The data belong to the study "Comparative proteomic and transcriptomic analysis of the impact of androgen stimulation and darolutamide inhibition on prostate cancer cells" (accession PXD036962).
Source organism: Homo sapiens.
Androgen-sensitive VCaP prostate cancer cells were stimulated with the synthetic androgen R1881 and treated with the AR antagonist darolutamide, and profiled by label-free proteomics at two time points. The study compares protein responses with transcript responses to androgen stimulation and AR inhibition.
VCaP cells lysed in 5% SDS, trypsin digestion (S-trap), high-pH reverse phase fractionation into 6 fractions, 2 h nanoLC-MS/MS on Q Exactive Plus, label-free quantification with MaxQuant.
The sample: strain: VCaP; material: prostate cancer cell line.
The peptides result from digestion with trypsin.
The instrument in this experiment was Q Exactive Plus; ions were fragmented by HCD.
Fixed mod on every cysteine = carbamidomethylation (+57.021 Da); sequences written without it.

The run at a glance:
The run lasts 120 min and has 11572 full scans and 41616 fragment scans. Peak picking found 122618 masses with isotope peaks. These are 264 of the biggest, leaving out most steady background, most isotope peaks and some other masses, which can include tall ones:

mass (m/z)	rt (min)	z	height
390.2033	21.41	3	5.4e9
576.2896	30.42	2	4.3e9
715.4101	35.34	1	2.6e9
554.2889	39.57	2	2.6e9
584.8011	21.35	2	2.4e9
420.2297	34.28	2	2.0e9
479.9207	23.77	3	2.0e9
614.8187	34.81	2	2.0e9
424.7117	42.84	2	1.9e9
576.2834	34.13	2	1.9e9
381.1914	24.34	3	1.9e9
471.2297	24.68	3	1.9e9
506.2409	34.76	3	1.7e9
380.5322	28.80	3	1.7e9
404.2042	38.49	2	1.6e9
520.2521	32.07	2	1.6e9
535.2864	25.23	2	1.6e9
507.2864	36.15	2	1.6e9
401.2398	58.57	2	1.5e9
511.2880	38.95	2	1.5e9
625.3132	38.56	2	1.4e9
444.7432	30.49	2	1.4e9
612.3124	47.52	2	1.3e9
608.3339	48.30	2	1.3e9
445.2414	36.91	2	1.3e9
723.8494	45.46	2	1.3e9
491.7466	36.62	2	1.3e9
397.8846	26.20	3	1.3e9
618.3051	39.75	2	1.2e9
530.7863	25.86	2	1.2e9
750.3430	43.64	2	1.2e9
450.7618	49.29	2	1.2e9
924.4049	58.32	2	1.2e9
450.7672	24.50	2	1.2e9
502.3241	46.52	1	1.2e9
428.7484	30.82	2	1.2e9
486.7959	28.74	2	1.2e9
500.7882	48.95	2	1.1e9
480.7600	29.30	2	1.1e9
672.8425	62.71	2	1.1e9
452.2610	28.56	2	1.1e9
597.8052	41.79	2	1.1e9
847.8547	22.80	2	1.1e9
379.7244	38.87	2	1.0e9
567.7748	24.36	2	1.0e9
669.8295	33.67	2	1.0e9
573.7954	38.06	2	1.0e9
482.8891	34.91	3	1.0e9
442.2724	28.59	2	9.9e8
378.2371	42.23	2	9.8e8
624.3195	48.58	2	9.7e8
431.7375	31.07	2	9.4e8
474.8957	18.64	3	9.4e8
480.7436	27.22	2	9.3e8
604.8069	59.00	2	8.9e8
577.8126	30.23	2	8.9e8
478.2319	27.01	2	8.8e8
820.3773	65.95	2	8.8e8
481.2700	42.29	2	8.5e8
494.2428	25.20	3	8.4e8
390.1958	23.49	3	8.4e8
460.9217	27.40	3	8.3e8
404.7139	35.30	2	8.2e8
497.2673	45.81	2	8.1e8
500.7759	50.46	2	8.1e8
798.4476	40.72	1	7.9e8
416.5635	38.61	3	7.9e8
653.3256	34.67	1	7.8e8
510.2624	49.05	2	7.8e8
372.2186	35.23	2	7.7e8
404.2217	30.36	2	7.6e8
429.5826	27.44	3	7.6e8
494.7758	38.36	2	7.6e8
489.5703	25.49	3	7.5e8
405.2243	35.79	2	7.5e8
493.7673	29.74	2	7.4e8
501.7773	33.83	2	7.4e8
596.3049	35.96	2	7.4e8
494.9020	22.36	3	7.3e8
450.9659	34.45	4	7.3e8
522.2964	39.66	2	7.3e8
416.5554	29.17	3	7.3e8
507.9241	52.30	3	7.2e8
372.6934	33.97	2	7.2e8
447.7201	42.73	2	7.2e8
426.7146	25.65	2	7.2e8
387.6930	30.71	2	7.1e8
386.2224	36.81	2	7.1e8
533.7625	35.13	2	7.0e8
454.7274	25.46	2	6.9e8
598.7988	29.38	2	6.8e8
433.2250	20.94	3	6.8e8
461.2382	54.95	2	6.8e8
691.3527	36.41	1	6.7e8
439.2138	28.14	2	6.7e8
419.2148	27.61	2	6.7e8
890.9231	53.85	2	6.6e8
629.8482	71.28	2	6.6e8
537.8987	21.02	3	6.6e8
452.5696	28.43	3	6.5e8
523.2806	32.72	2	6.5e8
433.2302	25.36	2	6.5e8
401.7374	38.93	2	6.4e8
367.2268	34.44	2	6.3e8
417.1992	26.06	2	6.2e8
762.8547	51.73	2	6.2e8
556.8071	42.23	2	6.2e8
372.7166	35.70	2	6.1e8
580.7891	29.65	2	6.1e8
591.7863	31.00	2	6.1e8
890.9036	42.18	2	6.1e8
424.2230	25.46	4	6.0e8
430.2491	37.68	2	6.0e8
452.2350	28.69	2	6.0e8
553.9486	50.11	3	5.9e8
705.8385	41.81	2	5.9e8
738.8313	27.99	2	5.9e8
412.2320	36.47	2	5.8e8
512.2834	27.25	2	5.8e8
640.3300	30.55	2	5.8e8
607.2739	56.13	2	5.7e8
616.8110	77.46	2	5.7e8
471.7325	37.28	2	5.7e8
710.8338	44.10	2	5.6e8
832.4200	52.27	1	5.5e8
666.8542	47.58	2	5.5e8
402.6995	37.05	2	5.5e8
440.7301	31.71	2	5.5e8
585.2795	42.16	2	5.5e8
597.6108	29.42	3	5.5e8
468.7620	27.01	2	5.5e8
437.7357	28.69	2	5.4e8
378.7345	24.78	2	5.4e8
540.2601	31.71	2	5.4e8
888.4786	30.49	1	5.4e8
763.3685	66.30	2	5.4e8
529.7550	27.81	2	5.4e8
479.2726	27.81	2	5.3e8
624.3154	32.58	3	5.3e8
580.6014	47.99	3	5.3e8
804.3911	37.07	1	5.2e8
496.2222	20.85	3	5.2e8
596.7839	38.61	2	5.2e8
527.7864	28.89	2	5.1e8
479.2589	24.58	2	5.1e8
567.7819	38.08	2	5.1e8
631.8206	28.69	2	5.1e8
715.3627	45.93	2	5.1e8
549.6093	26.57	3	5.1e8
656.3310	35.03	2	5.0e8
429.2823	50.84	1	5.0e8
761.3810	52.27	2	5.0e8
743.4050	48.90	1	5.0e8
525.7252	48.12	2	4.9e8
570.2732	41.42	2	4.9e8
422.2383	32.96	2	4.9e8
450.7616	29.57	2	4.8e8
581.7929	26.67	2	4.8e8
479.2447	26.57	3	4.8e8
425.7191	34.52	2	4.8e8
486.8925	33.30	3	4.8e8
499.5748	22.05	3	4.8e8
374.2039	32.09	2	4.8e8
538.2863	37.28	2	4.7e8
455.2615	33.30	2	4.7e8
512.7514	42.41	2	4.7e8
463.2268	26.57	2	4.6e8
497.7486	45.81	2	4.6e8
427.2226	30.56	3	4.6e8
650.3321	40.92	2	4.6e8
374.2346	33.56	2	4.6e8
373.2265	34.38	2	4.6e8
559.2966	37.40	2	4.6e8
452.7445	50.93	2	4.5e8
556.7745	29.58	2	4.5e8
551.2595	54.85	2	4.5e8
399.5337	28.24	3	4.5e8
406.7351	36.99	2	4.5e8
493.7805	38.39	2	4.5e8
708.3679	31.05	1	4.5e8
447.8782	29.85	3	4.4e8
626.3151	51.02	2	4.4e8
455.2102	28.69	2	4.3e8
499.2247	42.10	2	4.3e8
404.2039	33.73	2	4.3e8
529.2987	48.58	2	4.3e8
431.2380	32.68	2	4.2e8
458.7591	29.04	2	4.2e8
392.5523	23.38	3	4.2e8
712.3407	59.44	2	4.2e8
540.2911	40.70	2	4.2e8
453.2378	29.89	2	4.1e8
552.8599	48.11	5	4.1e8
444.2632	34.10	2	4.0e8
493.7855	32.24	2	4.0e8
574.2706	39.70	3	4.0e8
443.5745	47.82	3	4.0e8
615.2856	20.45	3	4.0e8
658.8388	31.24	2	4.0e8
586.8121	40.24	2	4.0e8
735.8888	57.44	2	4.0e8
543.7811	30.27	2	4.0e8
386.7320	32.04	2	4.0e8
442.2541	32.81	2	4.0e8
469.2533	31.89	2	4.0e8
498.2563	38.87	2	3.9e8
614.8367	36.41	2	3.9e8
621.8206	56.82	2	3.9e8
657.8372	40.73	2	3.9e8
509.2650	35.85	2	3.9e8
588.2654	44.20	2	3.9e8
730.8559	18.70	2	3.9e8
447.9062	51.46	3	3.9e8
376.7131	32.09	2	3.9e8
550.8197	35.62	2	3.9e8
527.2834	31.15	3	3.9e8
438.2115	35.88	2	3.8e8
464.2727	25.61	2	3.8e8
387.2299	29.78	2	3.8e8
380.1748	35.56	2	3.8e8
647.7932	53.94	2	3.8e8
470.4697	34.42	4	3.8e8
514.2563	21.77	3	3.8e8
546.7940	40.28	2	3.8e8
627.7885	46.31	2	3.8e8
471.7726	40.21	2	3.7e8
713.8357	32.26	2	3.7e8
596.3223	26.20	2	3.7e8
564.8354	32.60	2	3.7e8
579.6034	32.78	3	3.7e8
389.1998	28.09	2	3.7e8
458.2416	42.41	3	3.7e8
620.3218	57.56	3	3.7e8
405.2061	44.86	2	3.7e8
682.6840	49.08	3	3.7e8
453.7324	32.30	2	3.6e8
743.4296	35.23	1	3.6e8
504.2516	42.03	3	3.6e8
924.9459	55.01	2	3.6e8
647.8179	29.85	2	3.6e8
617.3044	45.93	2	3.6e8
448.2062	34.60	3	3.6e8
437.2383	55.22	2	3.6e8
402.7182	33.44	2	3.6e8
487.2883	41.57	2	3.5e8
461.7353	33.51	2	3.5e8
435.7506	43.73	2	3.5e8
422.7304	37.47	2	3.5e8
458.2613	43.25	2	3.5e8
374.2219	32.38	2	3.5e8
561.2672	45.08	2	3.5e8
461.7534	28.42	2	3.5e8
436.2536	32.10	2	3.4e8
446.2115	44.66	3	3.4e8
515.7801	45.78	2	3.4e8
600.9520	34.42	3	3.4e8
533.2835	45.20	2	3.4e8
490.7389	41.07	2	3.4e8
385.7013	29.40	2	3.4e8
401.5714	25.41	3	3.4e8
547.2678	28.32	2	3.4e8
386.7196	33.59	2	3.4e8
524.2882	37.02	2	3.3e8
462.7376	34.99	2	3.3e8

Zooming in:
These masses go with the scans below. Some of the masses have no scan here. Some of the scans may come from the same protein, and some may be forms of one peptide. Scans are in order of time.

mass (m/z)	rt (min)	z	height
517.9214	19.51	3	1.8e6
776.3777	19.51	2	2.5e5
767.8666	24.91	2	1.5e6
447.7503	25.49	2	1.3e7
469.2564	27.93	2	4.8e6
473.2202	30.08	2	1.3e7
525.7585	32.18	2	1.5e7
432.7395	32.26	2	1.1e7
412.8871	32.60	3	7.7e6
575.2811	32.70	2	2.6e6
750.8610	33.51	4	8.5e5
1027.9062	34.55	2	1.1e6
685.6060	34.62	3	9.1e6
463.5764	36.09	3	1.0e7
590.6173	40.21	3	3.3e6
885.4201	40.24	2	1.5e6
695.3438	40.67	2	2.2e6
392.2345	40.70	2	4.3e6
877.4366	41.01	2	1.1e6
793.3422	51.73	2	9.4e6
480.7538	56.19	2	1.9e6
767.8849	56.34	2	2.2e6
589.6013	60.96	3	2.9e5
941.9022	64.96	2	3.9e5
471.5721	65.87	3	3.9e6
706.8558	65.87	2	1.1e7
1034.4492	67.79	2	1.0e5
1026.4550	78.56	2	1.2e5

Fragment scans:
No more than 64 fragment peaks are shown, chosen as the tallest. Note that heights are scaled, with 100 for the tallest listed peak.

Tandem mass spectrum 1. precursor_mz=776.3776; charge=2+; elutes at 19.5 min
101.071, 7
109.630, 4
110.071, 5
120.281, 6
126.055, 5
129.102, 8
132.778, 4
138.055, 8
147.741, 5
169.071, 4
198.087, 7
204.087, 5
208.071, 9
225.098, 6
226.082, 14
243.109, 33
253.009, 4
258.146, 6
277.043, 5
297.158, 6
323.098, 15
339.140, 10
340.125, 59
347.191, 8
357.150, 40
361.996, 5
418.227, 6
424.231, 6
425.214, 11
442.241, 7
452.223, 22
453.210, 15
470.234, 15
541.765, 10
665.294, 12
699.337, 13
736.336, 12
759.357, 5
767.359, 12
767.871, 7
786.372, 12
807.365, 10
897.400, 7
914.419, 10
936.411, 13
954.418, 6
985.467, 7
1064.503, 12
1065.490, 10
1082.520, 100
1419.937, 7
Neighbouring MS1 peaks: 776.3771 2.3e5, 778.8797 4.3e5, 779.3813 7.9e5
First choice: QNNLPAQSGSHAAEK
Assignment confidence: almost certain
Other candidates: -
Interpreted peaks:
- 1082.520: y11
- 340.125: b3-NH3
- 357.150: b3
- 243.109: b2
- 452.223: b4-H2O
- 453.210: b4-NH3
- 470.234: b4
- 226.082: b2-NH3
- 699.337: y7
- 1064.503: y11-H2O
- 786.372: y8
- 541.765: y11²⁺
- 339.140: b3-H2O
- 1065.490: y11-NH3
- 129.102: y1-H2O
- 347.191: y3
- 101.071: a1
- 985.467: y10
- 442.241: a4
- 897.400: y9-NH3
- 225.098: b2-H2O
- 418.227: y4
- 258.146: y2-H2O
- 297.158: PAQ internal
- 110.071: imm. H

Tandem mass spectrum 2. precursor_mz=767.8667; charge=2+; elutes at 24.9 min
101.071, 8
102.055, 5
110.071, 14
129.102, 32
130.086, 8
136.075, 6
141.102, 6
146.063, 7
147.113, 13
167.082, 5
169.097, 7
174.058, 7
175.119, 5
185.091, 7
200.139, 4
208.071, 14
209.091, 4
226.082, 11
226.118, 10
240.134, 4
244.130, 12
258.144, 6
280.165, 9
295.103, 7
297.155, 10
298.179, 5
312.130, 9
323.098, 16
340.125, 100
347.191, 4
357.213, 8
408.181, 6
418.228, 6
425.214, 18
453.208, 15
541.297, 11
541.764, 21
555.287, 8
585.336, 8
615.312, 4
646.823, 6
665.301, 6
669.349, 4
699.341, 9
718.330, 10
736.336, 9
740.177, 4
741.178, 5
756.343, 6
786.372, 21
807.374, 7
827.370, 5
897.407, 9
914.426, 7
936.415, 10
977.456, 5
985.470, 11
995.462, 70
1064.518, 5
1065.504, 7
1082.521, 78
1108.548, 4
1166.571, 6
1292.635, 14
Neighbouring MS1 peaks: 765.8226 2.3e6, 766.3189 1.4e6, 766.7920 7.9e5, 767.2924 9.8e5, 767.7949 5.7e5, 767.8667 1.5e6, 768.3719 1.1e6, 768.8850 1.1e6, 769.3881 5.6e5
Relative to scan 1, this peptide measures about 17.02 Da lighter. The peaks in common include scan 1's y3, y4, y7, y8, y10, y11 and y11²⁺. Moved by the same mass: scan 1's b2 to 226.082, b3 to 340.125, b4 to 453.208.
First choice: [Gln->pyro-Glu]-QNNLPAQSGSHAAEK
Assignment confidence: almost certain
Other candidates: -
Interpreted peaks:
- 340.125: b3
- 1082.521: y11
- 129.102: y1-H2O
- 541.764: y11²⁺
- 786.372: y8
- 425.214: a4
- 323.098: b3-NH3
- 453.208: b4
- 208.071: b2-H2O
- 110.071: imm. H
- 147.113: y1
- 226.082: b2
- 985.470: y10
- 297.155: PAQ internal
- 699.341: y7
- 312.130: a3
- 897.407: y9-NH3
- 101.071: imm. Q
- 555.287: y5
- 130.086: y1-NH3
- 914.426: y9
- 169.097: PA internal
- 258.144: y2-H2O
- 141.102: PA-CO internal
- 418.228: y4
- 1064.518: y11-H2O
- 102.055: imm. E
- 347.191: y3

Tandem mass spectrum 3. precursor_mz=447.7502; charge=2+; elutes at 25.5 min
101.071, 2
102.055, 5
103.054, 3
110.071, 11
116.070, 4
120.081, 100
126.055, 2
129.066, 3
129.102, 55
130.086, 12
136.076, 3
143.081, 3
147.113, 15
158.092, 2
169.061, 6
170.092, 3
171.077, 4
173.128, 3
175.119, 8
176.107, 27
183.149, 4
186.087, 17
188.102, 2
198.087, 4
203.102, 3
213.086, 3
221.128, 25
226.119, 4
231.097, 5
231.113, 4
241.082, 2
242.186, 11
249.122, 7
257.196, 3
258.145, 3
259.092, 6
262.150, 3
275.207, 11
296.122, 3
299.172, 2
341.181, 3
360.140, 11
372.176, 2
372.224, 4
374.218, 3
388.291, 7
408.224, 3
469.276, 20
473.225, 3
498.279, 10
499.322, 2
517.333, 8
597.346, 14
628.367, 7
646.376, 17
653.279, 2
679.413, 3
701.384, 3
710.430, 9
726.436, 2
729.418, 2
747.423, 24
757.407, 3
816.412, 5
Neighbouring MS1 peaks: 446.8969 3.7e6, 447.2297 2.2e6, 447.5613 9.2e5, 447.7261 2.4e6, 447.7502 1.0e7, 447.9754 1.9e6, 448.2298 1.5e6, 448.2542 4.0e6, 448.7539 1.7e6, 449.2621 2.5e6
First choice: FTEELKK
Assignment confidence: almost certain
Other candidates: -
Interpreted peaks:
- 120.081: imm. F
- 129.102: y1-H2O
- 221.128: a2
- 747.423: y6
- 646.376: y5
- 147.113: y1
- 130.086: y1-NH3
- 242.186: LK internal
- 360.140: TEE internal
- 275.207: y2
- 517.333: y4
- 388.291: y3
- 249.122: b2
- 628.367: y5-H2O
- 259.092: EE internal
- 231.097: TE internal
- 102.055: imm. E
- 231.113: b2-H2O
- 374.218: y6²⁺
- 257.196: y2-H2O
- 473.225: TEEL internal
- 213.086: TE-H2O internal
- 203.102: TE-CO internal
- 729.418: y6-H2O
- 499.322: y4-H2O
- 372.176: EEL internal
- 241.082: EE-H2O internal

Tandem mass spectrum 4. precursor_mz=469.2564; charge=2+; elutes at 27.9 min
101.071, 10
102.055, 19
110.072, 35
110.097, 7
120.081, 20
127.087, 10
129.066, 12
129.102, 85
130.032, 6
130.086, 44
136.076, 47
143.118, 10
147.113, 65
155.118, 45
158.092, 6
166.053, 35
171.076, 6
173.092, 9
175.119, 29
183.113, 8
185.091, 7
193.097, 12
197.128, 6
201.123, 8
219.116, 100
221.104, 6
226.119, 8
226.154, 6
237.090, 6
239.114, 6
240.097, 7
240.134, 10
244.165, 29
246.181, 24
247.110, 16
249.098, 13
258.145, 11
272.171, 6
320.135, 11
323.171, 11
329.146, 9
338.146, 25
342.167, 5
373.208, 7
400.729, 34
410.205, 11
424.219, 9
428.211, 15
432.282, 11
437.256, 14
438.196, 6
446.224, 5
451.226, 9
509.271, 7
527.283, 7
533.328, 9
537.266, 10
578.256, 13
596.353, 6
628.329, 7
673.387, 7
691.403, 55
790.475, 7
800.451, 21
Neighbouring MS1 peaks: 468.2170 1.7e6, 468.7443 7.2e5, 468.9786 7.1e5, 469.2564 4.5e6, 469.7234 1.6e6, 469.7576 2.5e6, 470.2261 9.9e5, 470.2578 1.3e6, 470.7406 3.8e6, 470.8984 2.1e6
First choice: M[Oxidation]VGTTSVVK
Assignment confidence: almost certain
Other candidates: -
Interpreted peaks:
- 219.116: a2
- 129.102: y1-H2O
- 147.113: y1
- 691.403: y7
- 130.086: y1-NH3
- 246.181: y2
- 247.110: b2
- 437.256: p-CH4SO²⁺
- 432.282: y4
- 258.145: VGT internal
- 240.134: b3-CH4SO
- 533.328: y5
- 183.113: b2-CH4SO
- 628.329: b7-CH4SO
- 790.475: y8
- 673.387: y7-H2O

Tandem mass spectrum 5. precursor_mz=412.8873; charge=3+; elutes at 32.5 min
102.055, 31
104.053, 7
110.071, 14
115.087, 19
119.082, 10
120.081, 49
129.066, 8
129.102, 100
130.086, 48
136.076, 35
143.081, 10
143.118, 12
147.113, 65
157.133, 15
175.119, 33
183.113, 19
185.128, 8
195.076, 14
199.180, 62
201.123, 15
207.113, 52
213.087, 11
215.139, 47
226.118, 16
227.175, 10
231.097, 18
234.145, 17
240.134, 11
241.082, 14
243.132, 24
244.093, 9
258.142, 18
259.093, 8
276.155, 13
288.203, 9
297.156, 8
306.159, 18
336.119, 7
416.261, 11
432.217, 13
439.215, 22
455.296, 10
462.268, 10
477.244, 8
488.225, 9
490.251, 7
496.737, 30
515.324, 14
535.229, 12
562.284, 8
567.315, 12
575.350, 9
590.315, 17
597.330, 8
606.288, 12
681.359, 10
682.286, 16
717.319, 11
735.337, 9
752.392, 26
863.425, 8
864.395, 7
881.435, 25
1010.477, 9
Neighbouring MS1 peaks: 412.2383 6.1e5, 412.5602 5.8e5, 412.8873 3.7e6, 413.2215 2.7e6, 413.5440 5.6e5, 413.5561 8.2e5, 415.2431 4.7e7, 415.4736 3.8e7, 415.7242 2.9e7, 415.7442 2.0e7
First choice: LLEEANKYEK
Assignment confidence: almost certain
Other candidates: -
Interpreted peaks:
- 129.102: y1-H2O
- 147.113: y1
- 199.180: a2
- 130.086: y1-NH3
- 136.076: imm. Y
- 102.055: imm. E
- 496.737: y8-H2O²⁺
- 752.392: y6
- 881.435: y7
- 439.215: y3
- 258.142: y2-H2O
- 276.155: y2
- 432.217: y7-H2O²⁺
- 567.315: y4
- 681.359: y5
- 227.175: b2
- 1010.477: y8
- 477.244: ANKY internal
- 863.425: y7-H2O
- 562.284: y9²⁺

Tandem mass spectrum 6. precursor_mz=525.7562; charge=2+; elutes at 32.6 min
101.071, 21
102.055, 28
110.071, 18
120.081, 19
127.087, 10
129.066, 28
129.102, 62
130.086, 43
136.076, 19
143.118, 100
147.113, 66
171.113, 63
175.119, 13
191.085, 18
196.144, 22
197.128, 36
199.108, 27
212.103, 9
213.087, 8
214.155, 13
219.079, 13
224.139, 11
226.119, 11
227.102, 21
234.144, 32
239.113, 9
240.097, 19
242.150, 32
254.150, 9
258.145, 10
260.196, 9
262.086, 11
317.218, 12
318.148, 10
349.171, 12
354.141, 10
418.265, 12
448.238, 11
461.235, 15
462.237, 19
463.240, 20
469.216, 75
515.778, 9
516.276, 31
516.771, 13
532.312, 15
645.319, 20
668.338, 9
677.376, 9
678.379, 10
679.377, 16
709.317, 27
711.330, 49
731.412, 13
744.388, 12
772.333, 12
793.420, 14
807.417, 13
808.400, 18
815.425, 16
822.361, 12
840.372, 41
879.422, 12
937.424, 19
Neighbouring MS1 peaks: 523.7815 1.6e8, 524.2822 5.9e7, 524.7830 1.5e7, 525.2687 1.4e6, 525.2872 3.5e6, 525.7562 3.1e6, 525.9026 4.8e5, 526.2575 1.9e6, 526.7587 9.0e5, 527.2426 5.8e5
First choice: IPEGESGFSK
Assignment confidence: highly likely
Other candidates: -
Interpreted peaks:
- 469.216: y9²⁺
- 147.113: y1
- 129.102: y1-H2O
- 711.330: y7
- 130.086: y1-NH3
- 840.372: y8
- 234.144: y2
- 102.055: imm. E
- 937.424: y9
- 120.081: imm. F
- 822.361: y8-H2O

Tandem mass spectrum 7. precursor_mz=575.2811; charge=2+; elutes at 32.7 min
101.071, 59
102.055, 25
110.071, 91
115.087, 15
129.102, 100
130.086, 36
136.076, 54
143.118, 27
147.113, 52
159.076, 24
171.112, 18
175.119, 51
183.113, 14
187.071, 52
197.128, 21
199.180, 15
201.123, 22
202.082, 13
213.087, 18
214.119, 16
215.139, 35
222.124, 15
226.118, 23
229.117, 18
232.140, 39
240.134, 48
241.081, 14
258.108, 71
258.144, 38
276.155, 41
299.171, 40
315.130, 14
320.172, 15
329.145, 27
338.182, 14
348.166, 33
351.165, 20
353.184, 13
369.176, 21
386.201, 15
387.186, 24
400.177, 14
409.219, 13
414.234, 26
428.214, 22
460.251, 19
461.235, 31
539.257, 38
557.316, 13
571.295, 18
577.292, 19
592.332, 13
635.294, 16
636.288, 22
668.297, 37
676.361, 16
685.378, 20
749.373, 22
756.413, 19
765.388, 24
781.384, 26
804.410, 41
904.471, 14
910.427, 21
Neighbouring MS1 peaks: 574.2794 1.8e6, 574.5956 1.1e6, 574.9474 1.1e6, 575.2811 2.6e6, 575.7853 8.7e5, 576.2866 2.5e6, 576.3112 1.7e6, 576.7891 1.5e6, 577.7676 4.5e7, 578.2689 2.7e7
First choice: [Gln->pyro-Glu]-QKELESNYR
Assignment confidence: almost certain
Other candidates: -
Interpreted peaks:
- 101.071: imm. Q
- 136.076: imm. Y
- 175.119: y1
- 240.134: b2
- 539.257: y4
- 668.297: y5
- 781.384: y6
- 102.055: imm. E
- 369.176: b3
- 910.427: y7
- 351.165: b3-H2O
- 320.172: y2-H2O
- 222.124: b2-H2O
- 338.182: y2

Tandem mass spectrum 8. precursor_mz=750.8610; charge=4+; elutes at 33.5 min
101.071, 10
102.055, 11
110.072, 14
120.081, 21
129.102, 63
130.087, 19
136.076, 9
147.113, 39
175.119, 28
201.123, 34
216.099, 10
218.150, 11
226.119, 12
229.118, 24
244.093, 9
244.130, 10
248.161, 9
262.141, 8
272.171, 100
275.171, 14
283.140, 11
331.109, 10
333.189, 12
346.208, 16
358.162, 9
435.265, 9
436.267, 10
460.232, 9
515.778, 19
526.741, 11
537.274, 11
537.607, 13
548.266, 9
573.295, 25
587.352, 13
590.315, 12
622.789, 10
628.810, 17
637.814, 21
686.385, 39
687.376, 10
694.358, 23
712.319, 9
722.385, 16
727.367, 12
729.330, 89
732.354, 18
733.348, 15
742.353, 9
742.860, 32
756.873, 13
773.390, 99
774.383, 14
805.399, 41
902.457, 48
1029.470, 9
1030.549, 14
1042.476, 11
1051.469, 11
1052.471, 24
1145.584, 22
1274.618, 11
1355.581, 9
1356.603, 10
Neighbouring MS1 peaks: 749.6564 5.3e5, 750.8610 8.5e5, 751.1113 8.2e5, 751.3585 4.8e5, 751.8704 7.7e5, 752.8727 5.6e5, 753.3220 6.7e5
First choice: VKKEEEEEENFPGQASSQQVHSENIK
Assignment confidence: highly likely
Other candidates: -
Interpreted peaks:
- 129.102: y1-H2O
- 805.399: y15²⁺
- 147.113: y1
- 573.295: y5-NH3
- 120.081: imm. F
- 130.087: y1-NH3
- 628.810: y11²⁺
- 110.072: imm. H
- 756.873: y14²⁺
- 537.607: y15³⁺ M+1
- 727.367: y6
- 590.315: y5
- 537.274: y15³⁺
- 102.055: imm. E
- 101.071: imm. Q
- 622.789: b10²⁺

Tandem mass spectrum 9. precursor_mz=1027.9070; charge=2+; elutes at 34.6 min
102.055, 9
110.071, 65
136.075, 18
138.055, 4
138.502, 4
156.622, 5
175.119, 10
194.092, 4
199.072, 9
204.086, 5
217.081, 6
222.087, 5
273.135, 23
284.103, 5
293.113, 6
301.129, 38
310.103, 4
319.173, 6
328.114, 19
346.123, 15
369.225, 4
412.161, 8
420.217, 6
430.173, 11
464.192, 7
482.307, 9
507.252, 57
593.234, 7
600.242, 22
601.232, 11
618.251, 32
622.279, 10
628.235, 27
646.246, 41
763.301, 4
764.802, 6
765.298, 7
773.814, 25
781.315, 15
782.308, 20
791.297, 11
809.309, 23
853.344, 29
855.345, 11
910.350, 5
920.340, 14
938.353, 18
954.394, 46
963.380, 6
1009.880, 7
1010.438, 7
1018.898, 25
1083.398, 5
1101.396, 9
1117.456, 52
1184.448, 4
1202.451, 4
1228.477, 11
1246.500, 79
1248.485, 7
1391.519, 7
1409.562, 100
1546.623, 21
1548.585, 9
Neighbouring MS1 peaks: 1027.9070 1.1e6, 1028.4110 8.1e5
First choice: ESEYHYEYTACDSTGSR
Assignment confidence: almost certain
Other candidates: -
Interpreted peaks:
- 1409.562: y12
- 1246.500: y11
- 110.071: imm. H
- 507.252: y5
- 1117.456: y10
- 954.394: y9
- 646.246: b5
- 301.129: YH internal
- 618.251: a5
- 853.344: y8
- 628.235: b5-H2O
- 773.814: y13²⁺
- 1018.898: p-H2O²⁺
- 273.135: YH-CO internal
- 809.309: b6
- 1546.623: y13
- 782.308: y7
- 328.114: b3-H2O
- 136.075: imm. Y
- 938.353: b7
- 346.123: b3
- 781.315: a6
- 920.340: b7-H2O
- 430.173: EYH internal
- 855.345: y14²⁺
- 791.297: b6-H2O
- 175.119: y1
- 622.279: y6
- 102.055: a1
- 199.072: b2-H2O
- 412.161: EYH-H2O internal
- 765.298: y13-H2O²⁺ M+1
- 464.192: YHY internal
- 593.234: EYHY internal
- 293.113: EY internal
- 217.081: b2
- 319.173: y3
- 764.802: y13-H2O²⁺
- 963.380: y16²⁺
- 420.217: y4
- 1083.398: b8-H2O
- 910.350: a7
- 1202.451: b9
- 1184.448: b9-H2O

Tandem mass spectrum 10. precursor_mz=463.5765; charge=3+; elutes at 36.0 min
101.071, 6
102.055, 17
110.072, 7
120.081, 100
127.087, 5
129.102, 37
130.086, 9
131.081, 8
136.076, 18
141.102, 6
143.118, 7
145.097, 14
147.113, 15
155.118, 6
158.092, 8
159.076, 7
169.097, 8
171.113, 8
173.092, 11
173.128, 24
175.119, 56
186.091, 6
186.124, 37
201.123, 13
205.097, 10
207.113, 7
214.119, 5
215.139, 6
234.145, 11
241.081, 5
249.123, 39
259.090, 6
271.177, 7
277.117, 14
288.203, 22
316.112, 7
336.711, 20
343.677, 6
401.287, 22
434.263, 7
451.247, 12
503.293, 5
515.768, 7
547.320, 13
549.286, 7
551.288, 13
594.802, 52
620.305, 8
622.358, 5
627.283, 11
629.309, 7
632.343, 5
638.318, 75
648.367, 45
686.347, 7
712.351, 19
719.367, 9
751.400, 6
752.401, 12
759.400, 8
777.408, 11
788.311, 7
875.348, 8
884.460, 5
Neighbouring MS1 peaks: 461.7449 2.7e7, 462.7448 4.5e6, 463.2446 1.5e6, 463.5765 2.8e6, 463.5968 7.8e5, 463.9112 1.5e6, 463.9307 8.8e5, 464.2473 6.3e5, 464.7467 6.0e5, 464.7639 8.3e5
First choice: LSSAENDRDILR
Assignment confidence: almost certain
Other candidates: -
Interpreted peaks:
- 638.318: y11²⁺
- 175.119: y1
- 594.802: y10²⁺
- 173.128: a2
- 288.203: y2
- 401.287: y3
- 336.711: y5²⁺
- 102.055: imm. E
- 201.123: b2
- 551.288: y9²⁺
- 451.247: y7²⁺
- 158.092: y1-NH3
- 515.768: y8²⁺
- 629.309: y11-H2O²⁺
- 271.177: y2-NH3
- 884.460: y7-NH3

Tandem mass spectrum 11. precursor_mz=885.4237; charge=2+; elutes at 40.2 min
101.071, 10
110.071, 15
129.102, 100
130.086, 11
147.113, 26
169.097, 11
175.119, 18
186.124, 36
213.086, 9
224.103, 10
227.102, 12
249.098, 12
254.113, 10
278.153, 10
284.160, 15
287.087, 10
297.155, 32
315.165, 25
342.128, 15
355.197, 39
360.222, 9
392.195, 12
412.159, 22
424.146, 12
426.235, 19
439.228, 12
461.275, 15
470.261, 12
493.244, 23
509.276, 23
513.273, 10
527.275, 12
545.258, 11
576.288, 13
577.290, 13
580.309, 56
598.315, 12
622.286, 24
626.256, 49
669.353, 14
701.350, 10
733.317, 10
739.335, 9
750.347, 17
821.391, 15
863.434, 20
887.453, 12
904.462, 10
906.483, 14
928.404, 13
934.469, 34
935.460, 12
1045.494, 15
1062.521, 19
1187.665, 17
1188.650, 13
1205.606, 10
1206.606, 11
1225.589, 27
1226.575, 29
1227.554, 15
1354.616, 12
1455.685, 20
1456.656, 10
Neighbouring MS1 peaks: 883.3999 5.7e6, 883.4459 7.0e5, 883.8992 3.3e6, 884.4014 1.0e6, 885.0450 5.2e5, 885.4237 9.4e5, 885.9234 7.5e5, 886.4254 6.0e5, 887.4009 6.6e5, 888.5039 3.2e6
First choice: GKETEYQALQETNMK
Assignment confidence: almost certain
Other candidates: -
Interpreted peaks:
- 129.102: y1-H2O
- 186.124: b2
- 934.469: y8
- 297.155: b3-H2O
- 1225.589: y10
- 147.113: y1
- 315.165: b3
- 622.286: y5
- 493.244: y4
- 863.434: y7
- 1455.685: y12
- 1062.521: y9
- 750.347: y6
- 1045.494: y9-NH3
- 392.195: y3
- 1354.616: y11
- 169.097: b2-NH3
- 130.086: y1-NH3
- 545.258: b5
- 278.153: y2
- 733.317: y6-NH3
- 101.071: imm. Q

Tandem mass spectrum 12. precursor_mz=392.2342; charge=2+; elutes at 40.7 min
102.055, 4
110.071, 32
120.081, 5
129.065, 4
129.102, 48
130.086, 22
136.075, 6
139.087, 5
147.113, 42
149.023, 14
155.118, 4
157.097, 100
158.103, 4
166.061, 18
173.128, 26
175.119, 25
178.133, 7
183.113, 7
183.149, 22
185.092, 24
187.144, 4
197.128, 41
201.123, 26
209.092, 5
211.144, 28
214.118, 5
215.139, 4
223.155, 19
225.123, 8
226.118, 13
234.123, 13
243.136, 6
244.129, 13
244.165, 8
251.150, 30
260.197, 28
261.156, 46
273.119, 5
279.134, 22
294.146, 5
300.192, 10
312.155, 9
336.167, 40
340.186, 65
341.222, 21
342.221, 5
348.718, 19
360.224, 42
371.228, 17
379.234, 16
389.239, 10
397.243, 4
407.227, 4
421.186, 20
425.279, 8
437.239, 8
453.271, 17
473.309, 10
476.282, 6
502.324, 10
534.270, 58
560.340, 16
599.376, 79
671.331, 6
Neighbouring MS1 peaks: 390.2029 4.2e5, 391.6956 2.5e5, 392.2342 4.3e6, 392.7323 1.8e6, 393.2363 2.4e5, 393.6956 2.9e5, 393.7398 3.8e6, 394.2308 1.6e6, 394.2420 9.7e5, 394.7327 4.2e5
First choice: SPPLEIK
Assignment confidence: almost certain
Other candidates: -
Interpreted peaks:
- 157.097: a2
- 599.376: y5
- 340.186: PLE internal
- 129.102: y1-H2O
- 147.113: y1
- 260.197: y2
- 185.092: b2
- 130.086: y1-NH3
- 348.718: y6²⁺
- 453.271: PLEI internal
- 371.228: y3-H2O
- 389.239: y3
- 502.324: y4
- 300.192: y5²⁺
- 437.239: PPLE internal
- 102.055: imm. E

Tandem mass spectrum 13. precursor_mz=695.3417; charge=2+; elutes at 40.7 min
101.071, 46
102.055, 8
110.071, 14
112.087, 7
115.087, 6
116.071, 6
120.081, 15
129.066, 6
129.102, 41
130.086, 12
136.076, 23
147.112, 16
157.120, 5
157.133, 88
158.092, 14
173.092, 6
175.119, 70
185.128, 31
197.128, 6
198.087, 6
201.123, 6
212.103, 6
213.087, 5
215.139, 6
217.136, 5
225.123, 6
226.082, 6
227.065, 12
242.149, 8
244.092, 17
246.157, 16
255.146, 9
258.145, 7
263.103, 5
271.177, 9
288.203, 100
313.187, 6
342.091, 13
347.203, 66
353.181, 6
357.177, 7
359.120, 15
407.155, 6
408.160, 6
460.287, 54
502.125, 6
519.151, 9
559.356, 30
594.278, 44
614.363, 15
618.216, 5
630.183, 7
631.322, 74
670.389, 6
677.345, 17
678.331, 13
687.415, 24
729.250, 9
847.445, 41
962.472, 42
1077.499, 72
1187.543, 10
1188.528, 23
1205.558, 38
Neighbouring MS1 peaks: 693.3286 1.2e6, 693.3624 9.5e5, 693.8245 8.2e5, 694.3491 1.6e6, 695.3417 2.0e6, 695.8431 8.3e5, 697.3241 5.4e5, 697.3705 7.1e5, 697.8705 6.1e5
First choice: AIQDDCQVITAR
Assignment confidence: almost certain
Other candidates: -
Interpreted peaks:
- 157.133: a2
- 1077.499: y9
- 175.119: y1
- 347.203: y3
- 460.287: y4
- 101.071: imm. Q
- 594.278: y10-H2O²⁺
- 962.472: y8
- 847.445: y7
- 1205.558: y10
- 185.128: b2
- 559.356: y5
- 687.415: y6
- 1188.528: y10-NH3
- 244.092: QD internal
- 246.157: y2
- 359.120: QDD internal
- 158.092: y1-NH3
- 1187.543: y10-H2O
- 519.151: QDDC internal
- 242.149: IQ internal
- 112.087: imm. R-NH3
- 357.177: IQD internal
- 173.092: TA internal
- 197.128: IT-H2O internal
- 313.187: b3
- 670.389: y6-NH3
- 215.139: IT internal

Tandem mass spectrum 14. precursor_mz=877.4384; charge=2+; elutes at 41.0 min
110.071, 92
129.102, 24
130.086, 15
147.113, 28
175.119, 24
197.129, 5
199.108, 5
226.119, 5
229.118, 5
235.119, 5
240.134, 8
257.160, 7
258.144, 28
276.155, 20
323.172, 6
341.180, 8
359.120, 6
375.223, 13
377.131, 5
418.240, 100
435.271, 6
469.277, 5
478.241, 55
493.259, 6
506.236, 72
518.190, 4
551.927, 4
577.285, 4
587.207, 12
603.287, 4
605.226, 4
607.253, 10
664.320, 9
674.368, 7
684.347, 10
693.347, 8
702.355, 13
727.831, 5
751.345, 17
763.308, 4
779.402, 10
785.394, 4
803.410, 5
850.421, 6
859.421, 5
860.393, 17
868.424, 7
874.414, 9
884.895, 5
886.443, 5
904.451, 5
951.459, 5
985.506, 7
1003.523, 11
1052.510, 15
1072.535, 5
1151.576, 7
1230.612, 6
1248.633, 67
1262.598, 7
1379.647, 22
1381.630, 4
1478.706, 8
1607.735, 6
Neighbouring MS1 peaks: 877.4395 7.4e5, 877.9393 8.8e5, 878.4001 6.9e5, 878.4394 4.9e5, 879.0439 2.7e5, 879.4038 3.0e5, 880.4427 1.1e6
First choice: [Gln->pyro-Glu]-QGTVHPVTTVSSSDVEK
Assignment confidence: almost certain
Other candidates: -
Interpreted peaks:
- 110.071: imm. H
- 506.236: b5
- 1248.633: y12
- 478.241: a5
- 147.113: y1
- 258.144: y2-H2O
- 129.102: y1-H2O
- 1379.647: b14
- 276.155: y2
- 751.345: y7
- 1052.510: y10
- 130.086: y1-NH3
- 702.355: b7
- 375.223: y3
- 1003.523: b10
- 684.347: b7-H2O
- 664.320: y6
- 1478.706: b15
- 693.347: y13²⁺
- 868.424: p-H2O²⁺
- 985.506: b10-H2O
- 1151.576: y11
- 850.421: y8
- 1230.612: y12-H2O
- 493.259: b10-H2O²⁺
- 1607.735: b16
- 803.410: b8
- 951.459: y9
- 235.119: HP internal
- 377.131: SSSD internal
- 1072.535: b11-H2O
- 229.118: VE internal
- 904.451: b9
- 197.129: PV internal
- 886.443: b9-H2O
- 577.285: y5
- 603.287: b6
- 785.394: b8-H2O

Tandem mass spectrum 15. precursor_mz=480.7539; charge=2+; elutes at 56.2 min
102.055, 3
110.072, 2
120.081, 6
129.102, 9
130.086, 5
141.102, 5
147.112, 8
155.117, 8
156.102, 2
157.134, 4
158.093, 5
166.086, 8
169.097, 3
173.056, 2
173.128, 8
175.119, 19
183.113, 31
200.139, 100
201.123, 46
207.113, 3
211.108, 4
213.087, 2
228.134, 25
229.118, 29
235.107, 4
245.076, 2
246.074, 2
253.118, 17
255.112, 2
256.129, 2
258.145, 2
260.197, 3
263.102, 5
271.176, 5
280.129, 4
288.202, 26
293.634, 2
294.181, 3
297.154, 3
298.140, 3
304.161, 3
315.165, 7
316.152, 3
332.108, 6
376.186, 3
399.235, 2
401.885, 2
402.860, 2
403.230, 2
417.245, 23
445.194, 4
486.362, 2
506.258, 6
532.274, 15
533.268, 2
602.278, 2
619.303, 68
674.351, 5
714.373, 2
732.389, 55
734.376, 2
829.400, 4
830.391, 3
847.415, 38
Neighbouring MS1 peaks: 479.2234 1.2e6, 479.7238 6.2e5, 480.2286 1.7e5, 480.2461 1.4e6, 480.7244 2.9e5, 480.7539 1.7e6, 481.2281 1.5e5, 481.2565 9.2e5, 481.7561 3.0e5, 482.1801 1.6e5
First choice: LDISDELR
Assignment confidence: almost certain
Other candidates: -
Interpreted peaks:
- 619.303: y5
- 732.389: y6
- 201.123: a2
- 847.415: y7
- 229.118: b2
- 288.202: y2
- 417.245: y3
- 175.119: y1
- 532.274: y4
- 332.108: SDE internal
- 271.176: y2-NH3
- 158.093: y1-NH3
- 211.108: b2-H2O
- 445.194: ISDE internal
- 829.400: y7-H2O
- 298.140: DIS-H2O internal
- 316.152: DIS internal
- 102.055: imm. E
- 830.391: y7-NH3
- 245.076: DE internal
- 602.278: y5-NH3
- 714.373: y6-H2O
- 399.235: y3-H2O

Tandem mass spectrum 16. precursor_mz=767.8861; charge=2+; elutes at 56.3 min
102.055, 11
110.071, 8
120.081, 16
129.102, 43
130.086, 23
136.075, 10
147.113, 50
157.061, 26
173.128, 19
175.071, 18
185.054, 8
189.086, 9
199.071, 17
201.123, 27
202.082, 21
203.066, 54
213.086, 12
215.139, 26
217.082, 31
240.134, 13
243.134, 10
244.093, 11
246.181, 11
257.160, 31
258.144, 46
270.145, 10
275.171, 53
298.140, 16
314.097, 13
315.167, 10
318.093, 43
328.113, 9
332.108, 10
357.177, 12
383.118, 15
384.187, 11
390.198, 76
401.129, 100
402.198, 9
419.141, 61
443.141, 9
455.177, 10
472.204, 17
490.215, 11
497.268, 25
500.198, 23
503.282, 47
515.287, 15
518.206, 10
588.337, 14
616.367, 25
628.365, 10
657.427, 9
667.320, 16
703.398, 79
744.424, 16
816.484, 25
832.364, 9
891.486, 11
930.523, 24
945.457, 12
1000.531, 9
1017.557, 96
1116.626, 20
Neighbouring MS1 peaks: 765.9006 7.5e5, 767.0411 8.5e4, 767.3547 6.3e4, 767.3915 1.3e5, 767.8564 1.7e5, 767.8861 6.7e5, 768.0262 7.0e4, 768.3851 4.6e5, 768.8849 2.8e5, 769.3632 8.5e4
First choice: SDDTVSNISLIDQK
Assignment confidence: almost certain
Other candidates: -
Interpreted peaks:
- 401.129: b4-H2O
- 1017.557: y9
- 703.398: y6
- 390.198: y3
- 419.141: b4
- 203.066: b2
- 275.171: y2
- 147.113: y1
- 503.282: y4
- 258.144: y2-NH3
- 129.102: y1-H2O
- 318.093: b3
- 217.082: DT internal
- 257.160: y2-H2O
- 201.123: TV internal
- 816.484: y7
- 616.367: y5
- 930.523: y8
- 500.198: b5-H2O
- 130.086: y1-NH3
- 202.082: SN internal
- 1116.626: y10
- 173.128: TV-CO internal
- 175.071: a2
- 199.071: DT-H2O internal
- 314.097: DDT-H2O internal
- 357.177: IDQ internal
- 244.093: DQ internal
- 490.215: a5
- 332.108: DDT internal
- 315.167: SNI internal
- 518.206: b5
- 402.198: TVSN internal
- 1000.531: y9-NH3
- 832.364: b8
- 189.086: DT-CO internal
- 185.054: b2-H2O

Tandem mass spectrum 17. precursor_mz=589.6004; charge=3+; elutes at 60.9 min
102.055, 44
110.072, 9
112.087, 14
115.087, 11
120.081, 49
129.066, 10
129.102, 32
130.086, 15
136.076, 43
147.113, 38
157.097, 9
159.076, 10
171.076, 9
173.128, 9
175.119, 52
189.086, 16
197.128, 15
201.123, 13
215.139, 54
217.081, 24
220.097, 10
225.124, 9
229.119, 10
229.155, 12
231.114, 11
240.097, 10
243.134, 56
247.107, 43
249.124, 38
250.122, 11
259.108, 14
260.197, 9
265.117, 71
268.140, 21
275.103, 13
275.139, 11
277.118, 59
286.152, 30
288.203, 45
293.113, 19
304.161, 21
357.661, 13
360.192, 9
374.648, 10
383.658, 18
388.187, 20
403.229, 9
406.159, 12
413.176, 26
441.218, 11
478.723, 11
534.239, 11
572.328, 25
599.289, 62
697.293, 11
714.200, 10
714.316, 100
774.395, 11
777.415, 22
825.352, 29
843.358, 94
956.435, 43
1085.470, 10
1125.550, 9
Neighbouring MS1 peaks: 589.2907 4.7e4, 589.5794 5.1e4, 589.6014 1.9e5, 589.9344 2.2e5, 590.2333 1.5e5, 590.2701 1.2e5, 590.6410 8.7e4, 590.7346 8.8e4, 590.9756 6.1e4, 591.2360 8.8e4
First choice: EYLEFEIEN[Deamidated]GTHER
Assignment confidence: almost certain
Other candidates: -
Interpreted peaks:
- 714.316: y6
- 843.358: y7
- 265.117: a2
- 599.289: y5
- 277.118: EF internal
- 243.134: LE internal
- 215.139: LE-CO internal
- 175.119: y1
- 120.081: imm. F
- 102.055: a1
- 136.076: imm. Y
- 956.435: y8
- 249.124: EF-CO internal
- 286.152: y2-H2O
- 825.352: y7-H2O
- 413.176: y7-H2O²⁺
- 304.161: y2
- 388.187: b3-H2O
- 293.113: b2
- 259.108: EF-H2O internal
- 112.087: imm. R-NH3
- 275.103: b2-H2O
- 357.661: y6²⁺
- 406.159: EFE internal
- 697.293: y6-NH3
- 534.239: y9-H2O²⁺
- 478.723: y8²⁺
- 441.218: y3
- 159.076: GT internal
- 110.072: imm. H
- 225.124: LE-H2O internal

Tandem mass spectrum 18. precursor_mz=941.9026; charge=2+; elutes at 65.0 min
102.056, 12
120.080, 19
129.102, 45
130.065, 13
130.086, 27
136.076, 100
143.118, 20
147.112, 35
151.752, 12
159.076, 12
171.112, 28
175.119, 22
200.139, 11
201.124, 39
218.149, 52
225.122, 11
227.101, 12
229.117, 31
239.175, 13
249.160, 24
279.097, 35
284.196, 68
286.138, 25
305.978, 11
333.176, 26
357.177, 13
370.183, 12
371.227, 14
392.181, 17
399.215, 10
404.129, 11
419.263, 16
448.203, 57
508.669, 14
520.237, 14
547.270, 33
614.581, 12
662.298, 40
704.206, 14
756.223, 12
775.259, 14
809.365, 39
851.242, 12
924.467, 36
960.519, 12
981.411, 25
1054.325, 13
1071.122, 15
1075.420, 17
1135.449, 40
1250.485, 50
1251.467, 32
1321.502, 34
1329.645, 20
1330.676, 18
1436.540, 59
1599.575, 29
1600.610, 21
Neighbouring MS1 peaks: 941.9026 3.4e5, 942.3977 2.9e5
First choice: LGIYDADGD[Dehydrated]GDFDVDDAK
Assignment confidence: highly likely
Other candidates: -
Interpreted peaks:
- 136.076: imm. Y
- 284.196: b3
- 1436.540: y14
- 448.203: y4
- 218.149: y2
- 1250.485: y12
- 129.102: y1-H2O
- 1135.449: y11
- 662.298: y6
- 201.124: y2-NH3
- 809.365: y7
- 279.097: YD internal
- 147.112: y1
- 1321.502: y13
- 547.270: y5
- 171.112: b2
- 130.086: y1-NH3
- 333.176: y3
- 981.411: y9
- 143.118: a2
- 120.080: imm. F
- 392.181: IYD internal
- 200.139: y2-H2O

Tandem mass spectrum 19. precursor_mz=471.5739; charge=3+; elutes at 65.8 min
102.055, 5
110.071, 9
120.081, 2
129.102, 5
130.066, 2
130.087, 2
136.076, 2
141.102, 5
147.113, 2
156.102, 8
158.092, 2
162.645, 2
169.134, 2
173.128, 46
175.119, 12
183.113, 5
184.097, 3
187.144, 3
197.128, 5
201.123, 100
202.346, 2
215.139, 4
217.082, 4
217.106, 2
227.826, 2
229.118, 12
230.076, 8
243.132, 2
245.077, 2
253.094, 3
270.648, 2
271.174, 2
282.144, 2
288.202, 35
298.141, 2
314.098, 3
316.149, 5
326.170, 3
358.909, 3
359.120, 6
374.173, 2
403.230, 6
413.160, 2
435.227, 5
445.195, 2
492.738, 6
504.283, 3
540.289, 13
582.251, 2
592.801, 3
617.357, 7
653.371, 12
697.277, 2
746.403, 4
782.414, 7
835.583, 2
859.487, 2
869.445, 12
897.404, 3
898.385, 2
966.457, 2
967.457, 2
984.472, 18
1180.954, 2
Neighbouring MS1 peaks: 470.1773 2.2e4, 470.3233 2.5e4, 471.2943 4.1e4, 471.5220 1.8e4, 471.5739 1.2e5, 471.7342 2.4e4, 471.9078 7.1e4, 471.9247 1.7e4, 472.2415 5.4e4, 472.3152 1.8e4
First choice: DISLDSELHDLR
Assignment confidence: almost certain
Other candidates: -
Interpreted peaks:
- 201.123: a2
- 288.202: y2
- 984.472: y8
- 540.289: y4
- 175.119: y1
- 869.445: y7
- 653.371: y5
- 229.118: b2
- 110.071: imm. H
- 782.414: y6
- 492.738: y8²⁺
- 403.230: y3
- 316.149: b3
- 435.227: y7²⁺
- 102.055: imm. E
- 215.139: EL-CO internal
- 217.082: SE internal
- 592.801: y10²⁺
- 253.094: HD internal
- 967.457: y8-H2O M+1
- 966.457: y8-H2O
- 243.132: EL internal
- 271.174: y2-NH3
- 158.092: y1-NH3
- 298.141: b3-H2O
- 270.648: y4²⁺
- 445.195: LDSE internal

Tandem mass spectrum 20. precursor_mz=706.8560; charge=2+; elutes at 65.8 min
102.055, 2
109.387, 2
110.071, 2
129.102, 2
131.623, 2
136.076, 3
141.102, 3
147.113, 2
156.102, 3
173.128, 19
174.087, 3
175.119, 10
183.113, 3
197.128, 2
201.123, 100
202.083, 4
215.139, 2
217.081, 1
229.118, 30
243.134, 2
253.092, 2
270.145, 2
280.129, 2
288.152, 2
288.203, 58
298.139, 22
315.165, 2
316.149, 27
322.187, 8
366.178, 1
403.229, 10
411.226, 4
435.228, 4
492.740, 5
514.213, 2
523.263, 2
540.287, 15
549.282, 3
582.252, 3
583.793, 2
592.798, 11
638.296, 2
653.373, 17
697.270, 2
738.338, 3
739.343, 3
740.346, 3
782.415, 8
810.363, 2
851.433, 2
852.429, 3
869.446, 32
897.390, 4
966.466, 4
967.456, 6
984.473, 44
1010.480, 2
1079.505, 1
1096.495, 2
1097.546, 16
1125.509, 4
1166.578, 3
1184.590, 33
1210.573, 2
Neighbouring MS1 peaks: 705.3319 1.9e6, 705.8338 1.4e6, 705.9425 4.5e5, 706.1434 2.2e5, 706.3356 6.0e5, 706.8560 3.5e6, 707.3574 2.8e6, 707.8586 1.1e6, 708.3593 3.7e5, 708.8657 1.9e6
Same neutral mass as scan 19, at another charge and at about the same time. Recurring here: that scan's y4, y5, y6, y7, y7²⁺, y8, y8²⁺ and y10²⁺.
First choice: DISLDSELHDLR
Assignment confidence: almost certain
Other candidates: -
Interpreted peaks:
- 201.123: a2
- 288.203: y2
- 984.473: y8
- 1184.590: y10
- 869.446: y7
- 229.118: b2
- 316.149: b3
- 298.139: b3-H2O
- 653.373: y5
- 540.287: y4
- 592.798: y10²⁺
- 175.119: y1
- 403.229: y3
- 782.415: y6
- 967.456: y8-NH3
- 492.740: y8²⁺
- 435.228: y7²⁺
- 411.226: b4-H2O
- 966.466: y8-H2O
- 1125.509: b10
- 1166.578: y10-H2O
- 549.282: y9²⁺
- 851.433: y7-H2O
- 1010.480: b9
- 110.071: imm. H
- 215.139: EL-CO internal
- 243.134: EL internal
- 253.092: HD internal
- 288.152: a3
- 102.055: imm. E
- 523.263: y4-NH3
- 583.793: y10-H2O²⁺
- 366.178: LHD internal
- 217.081: SE internal

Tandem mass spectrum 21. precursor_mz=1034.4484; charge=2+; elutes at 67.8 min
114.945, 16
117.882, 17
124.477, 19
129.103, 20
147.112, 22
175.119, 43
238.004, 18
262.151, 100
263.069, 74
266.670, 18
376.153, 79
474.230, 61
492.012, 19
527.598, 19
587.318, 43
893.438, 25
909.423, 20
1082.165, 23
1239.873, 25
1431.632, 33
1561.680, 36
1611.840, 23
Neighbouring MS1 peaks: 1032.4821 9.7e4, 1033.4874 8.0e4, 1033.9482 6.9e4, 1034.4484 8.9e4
First choice: DM[Oxidation]LMEGTEEVEAELPDSR isolated at M+1
Assignment confidence: highly likely
Other candidates: -
Interpreted peaks:
- 262.151: y2
- 376.153: b3
- 263.069: b2
- 474.230: y4
- 587.318: y5
- 175.119: y1

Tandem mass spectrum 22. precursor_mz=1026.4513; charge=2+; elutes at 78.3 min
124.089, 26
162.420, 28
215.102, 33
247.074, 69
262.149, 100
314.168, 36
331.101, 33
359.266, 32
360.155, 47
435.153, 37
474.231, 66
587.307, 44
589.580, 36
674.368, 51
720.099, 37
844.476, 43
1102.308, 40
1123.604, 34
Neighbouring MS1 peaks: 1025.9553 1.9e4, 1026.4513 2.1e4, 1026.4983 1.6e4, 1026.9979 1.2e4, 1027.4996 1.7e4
First choice: DMLMEGTEEVEAELPDSR isolated at M+1
Assignment confidence: highly likely
Other candidates: -
Interpreted peaks:
- 262.149: y2
- 247.074: b2
- 474.231: y4
- 360.155: b3
- 587.307: y5
- 314.168: AEL internal

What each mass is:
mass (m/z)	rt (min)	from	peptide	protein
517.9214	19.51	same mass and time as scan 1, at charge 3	QNNLPAQSGSHAAEK	ANKRD27
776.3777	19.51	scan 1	QNNLPAQSGSHAAEK	ANKRD27
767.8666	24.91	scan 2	[Gln->pyro-Glu]-QNNLPAQSGSHAAEK	ANKRD27
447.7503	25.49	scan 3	FTEELKK	PTP4A2
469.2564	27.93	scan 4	M[Oxidation]VGTTSVVK	QRICH1
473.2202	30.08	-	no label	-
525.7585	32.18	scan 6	IPEGESGFSK	ELAPOR1
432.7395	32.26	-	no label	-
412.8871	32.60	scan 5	LLEEANKYEK	TRIP11
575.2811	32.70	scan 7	[Gln->pyro-Glu]-QKELESNYR	OS9
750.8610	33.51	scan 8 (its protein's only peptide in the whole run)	VKKEEEEEENFPGQASSQQVHSENIK	ZNF35 (rests on one peptide)
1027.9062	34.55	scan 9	ESEYHYEYTACDSTGSR	ELAPOR1
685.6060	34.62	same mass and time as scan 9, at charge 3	ESEYHYEYTACDSTGSR	ELAPOR1
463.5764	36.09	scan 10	LSSAENDRDILR	TRIP11
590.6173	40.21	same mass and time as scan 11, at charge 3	GKETEYQALQETNMK	TRIP11
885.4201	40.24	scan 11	GKETEYQALQETNMK	TRIP11
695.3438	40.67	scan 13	AIQDDCQVITAR	VPS51
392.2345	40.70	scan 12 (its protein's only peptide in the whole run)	SPPLEIK	SAMD8 (rests on one peptide)
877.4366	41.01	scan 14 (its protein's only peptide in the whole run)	[Gln->pyro-Glu]-QGTVHPVTTVSSSDVEK	PARP12 (rests on one peptide)
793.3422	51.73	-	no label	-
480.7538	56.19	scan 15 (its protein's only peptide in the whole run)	LDISDELR	RBL2 (rests on one peptide)
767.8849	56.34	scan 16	SDDTVSNISLIDQK	ZNF654
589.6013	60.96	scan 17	EYLEFEIEN[Deamidated]GTHER	PRPF39
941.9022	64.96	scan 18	LGIYDADGD[Dehydrated]GDFDVDDAK	ASPH
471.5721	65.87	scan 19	DISLDSELHDLR	TRIP11
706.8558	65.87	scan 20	DISLDSELHDLR	TRIP11
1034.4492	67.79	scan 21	DM[Oxidation]LMEGTEEVEAELPDSR isolated at M+1	TRIP11
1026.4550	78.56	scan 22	DMLMEGTEEVEAELPDSR isolated at M+1	TRIP11

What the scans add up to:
- Scans 5, 10, 11, 19, 20, 21 and 22: 5 peptides of Thyroid receptor-interacting protein 11 (TRIP11, Q15643). These scans cover residues 36-53, 322-333, 462-473, 732-741 and 1474-1488 of its 1979 residues.
- Scans 6 and 9: 2 peptides of Endosome/lysosome-associated apoptosis and autophagy regulator 1 (ELAPOR1, Q6UXG2). These scans cover residues 51-67 and 723-732 of its 1013 residues.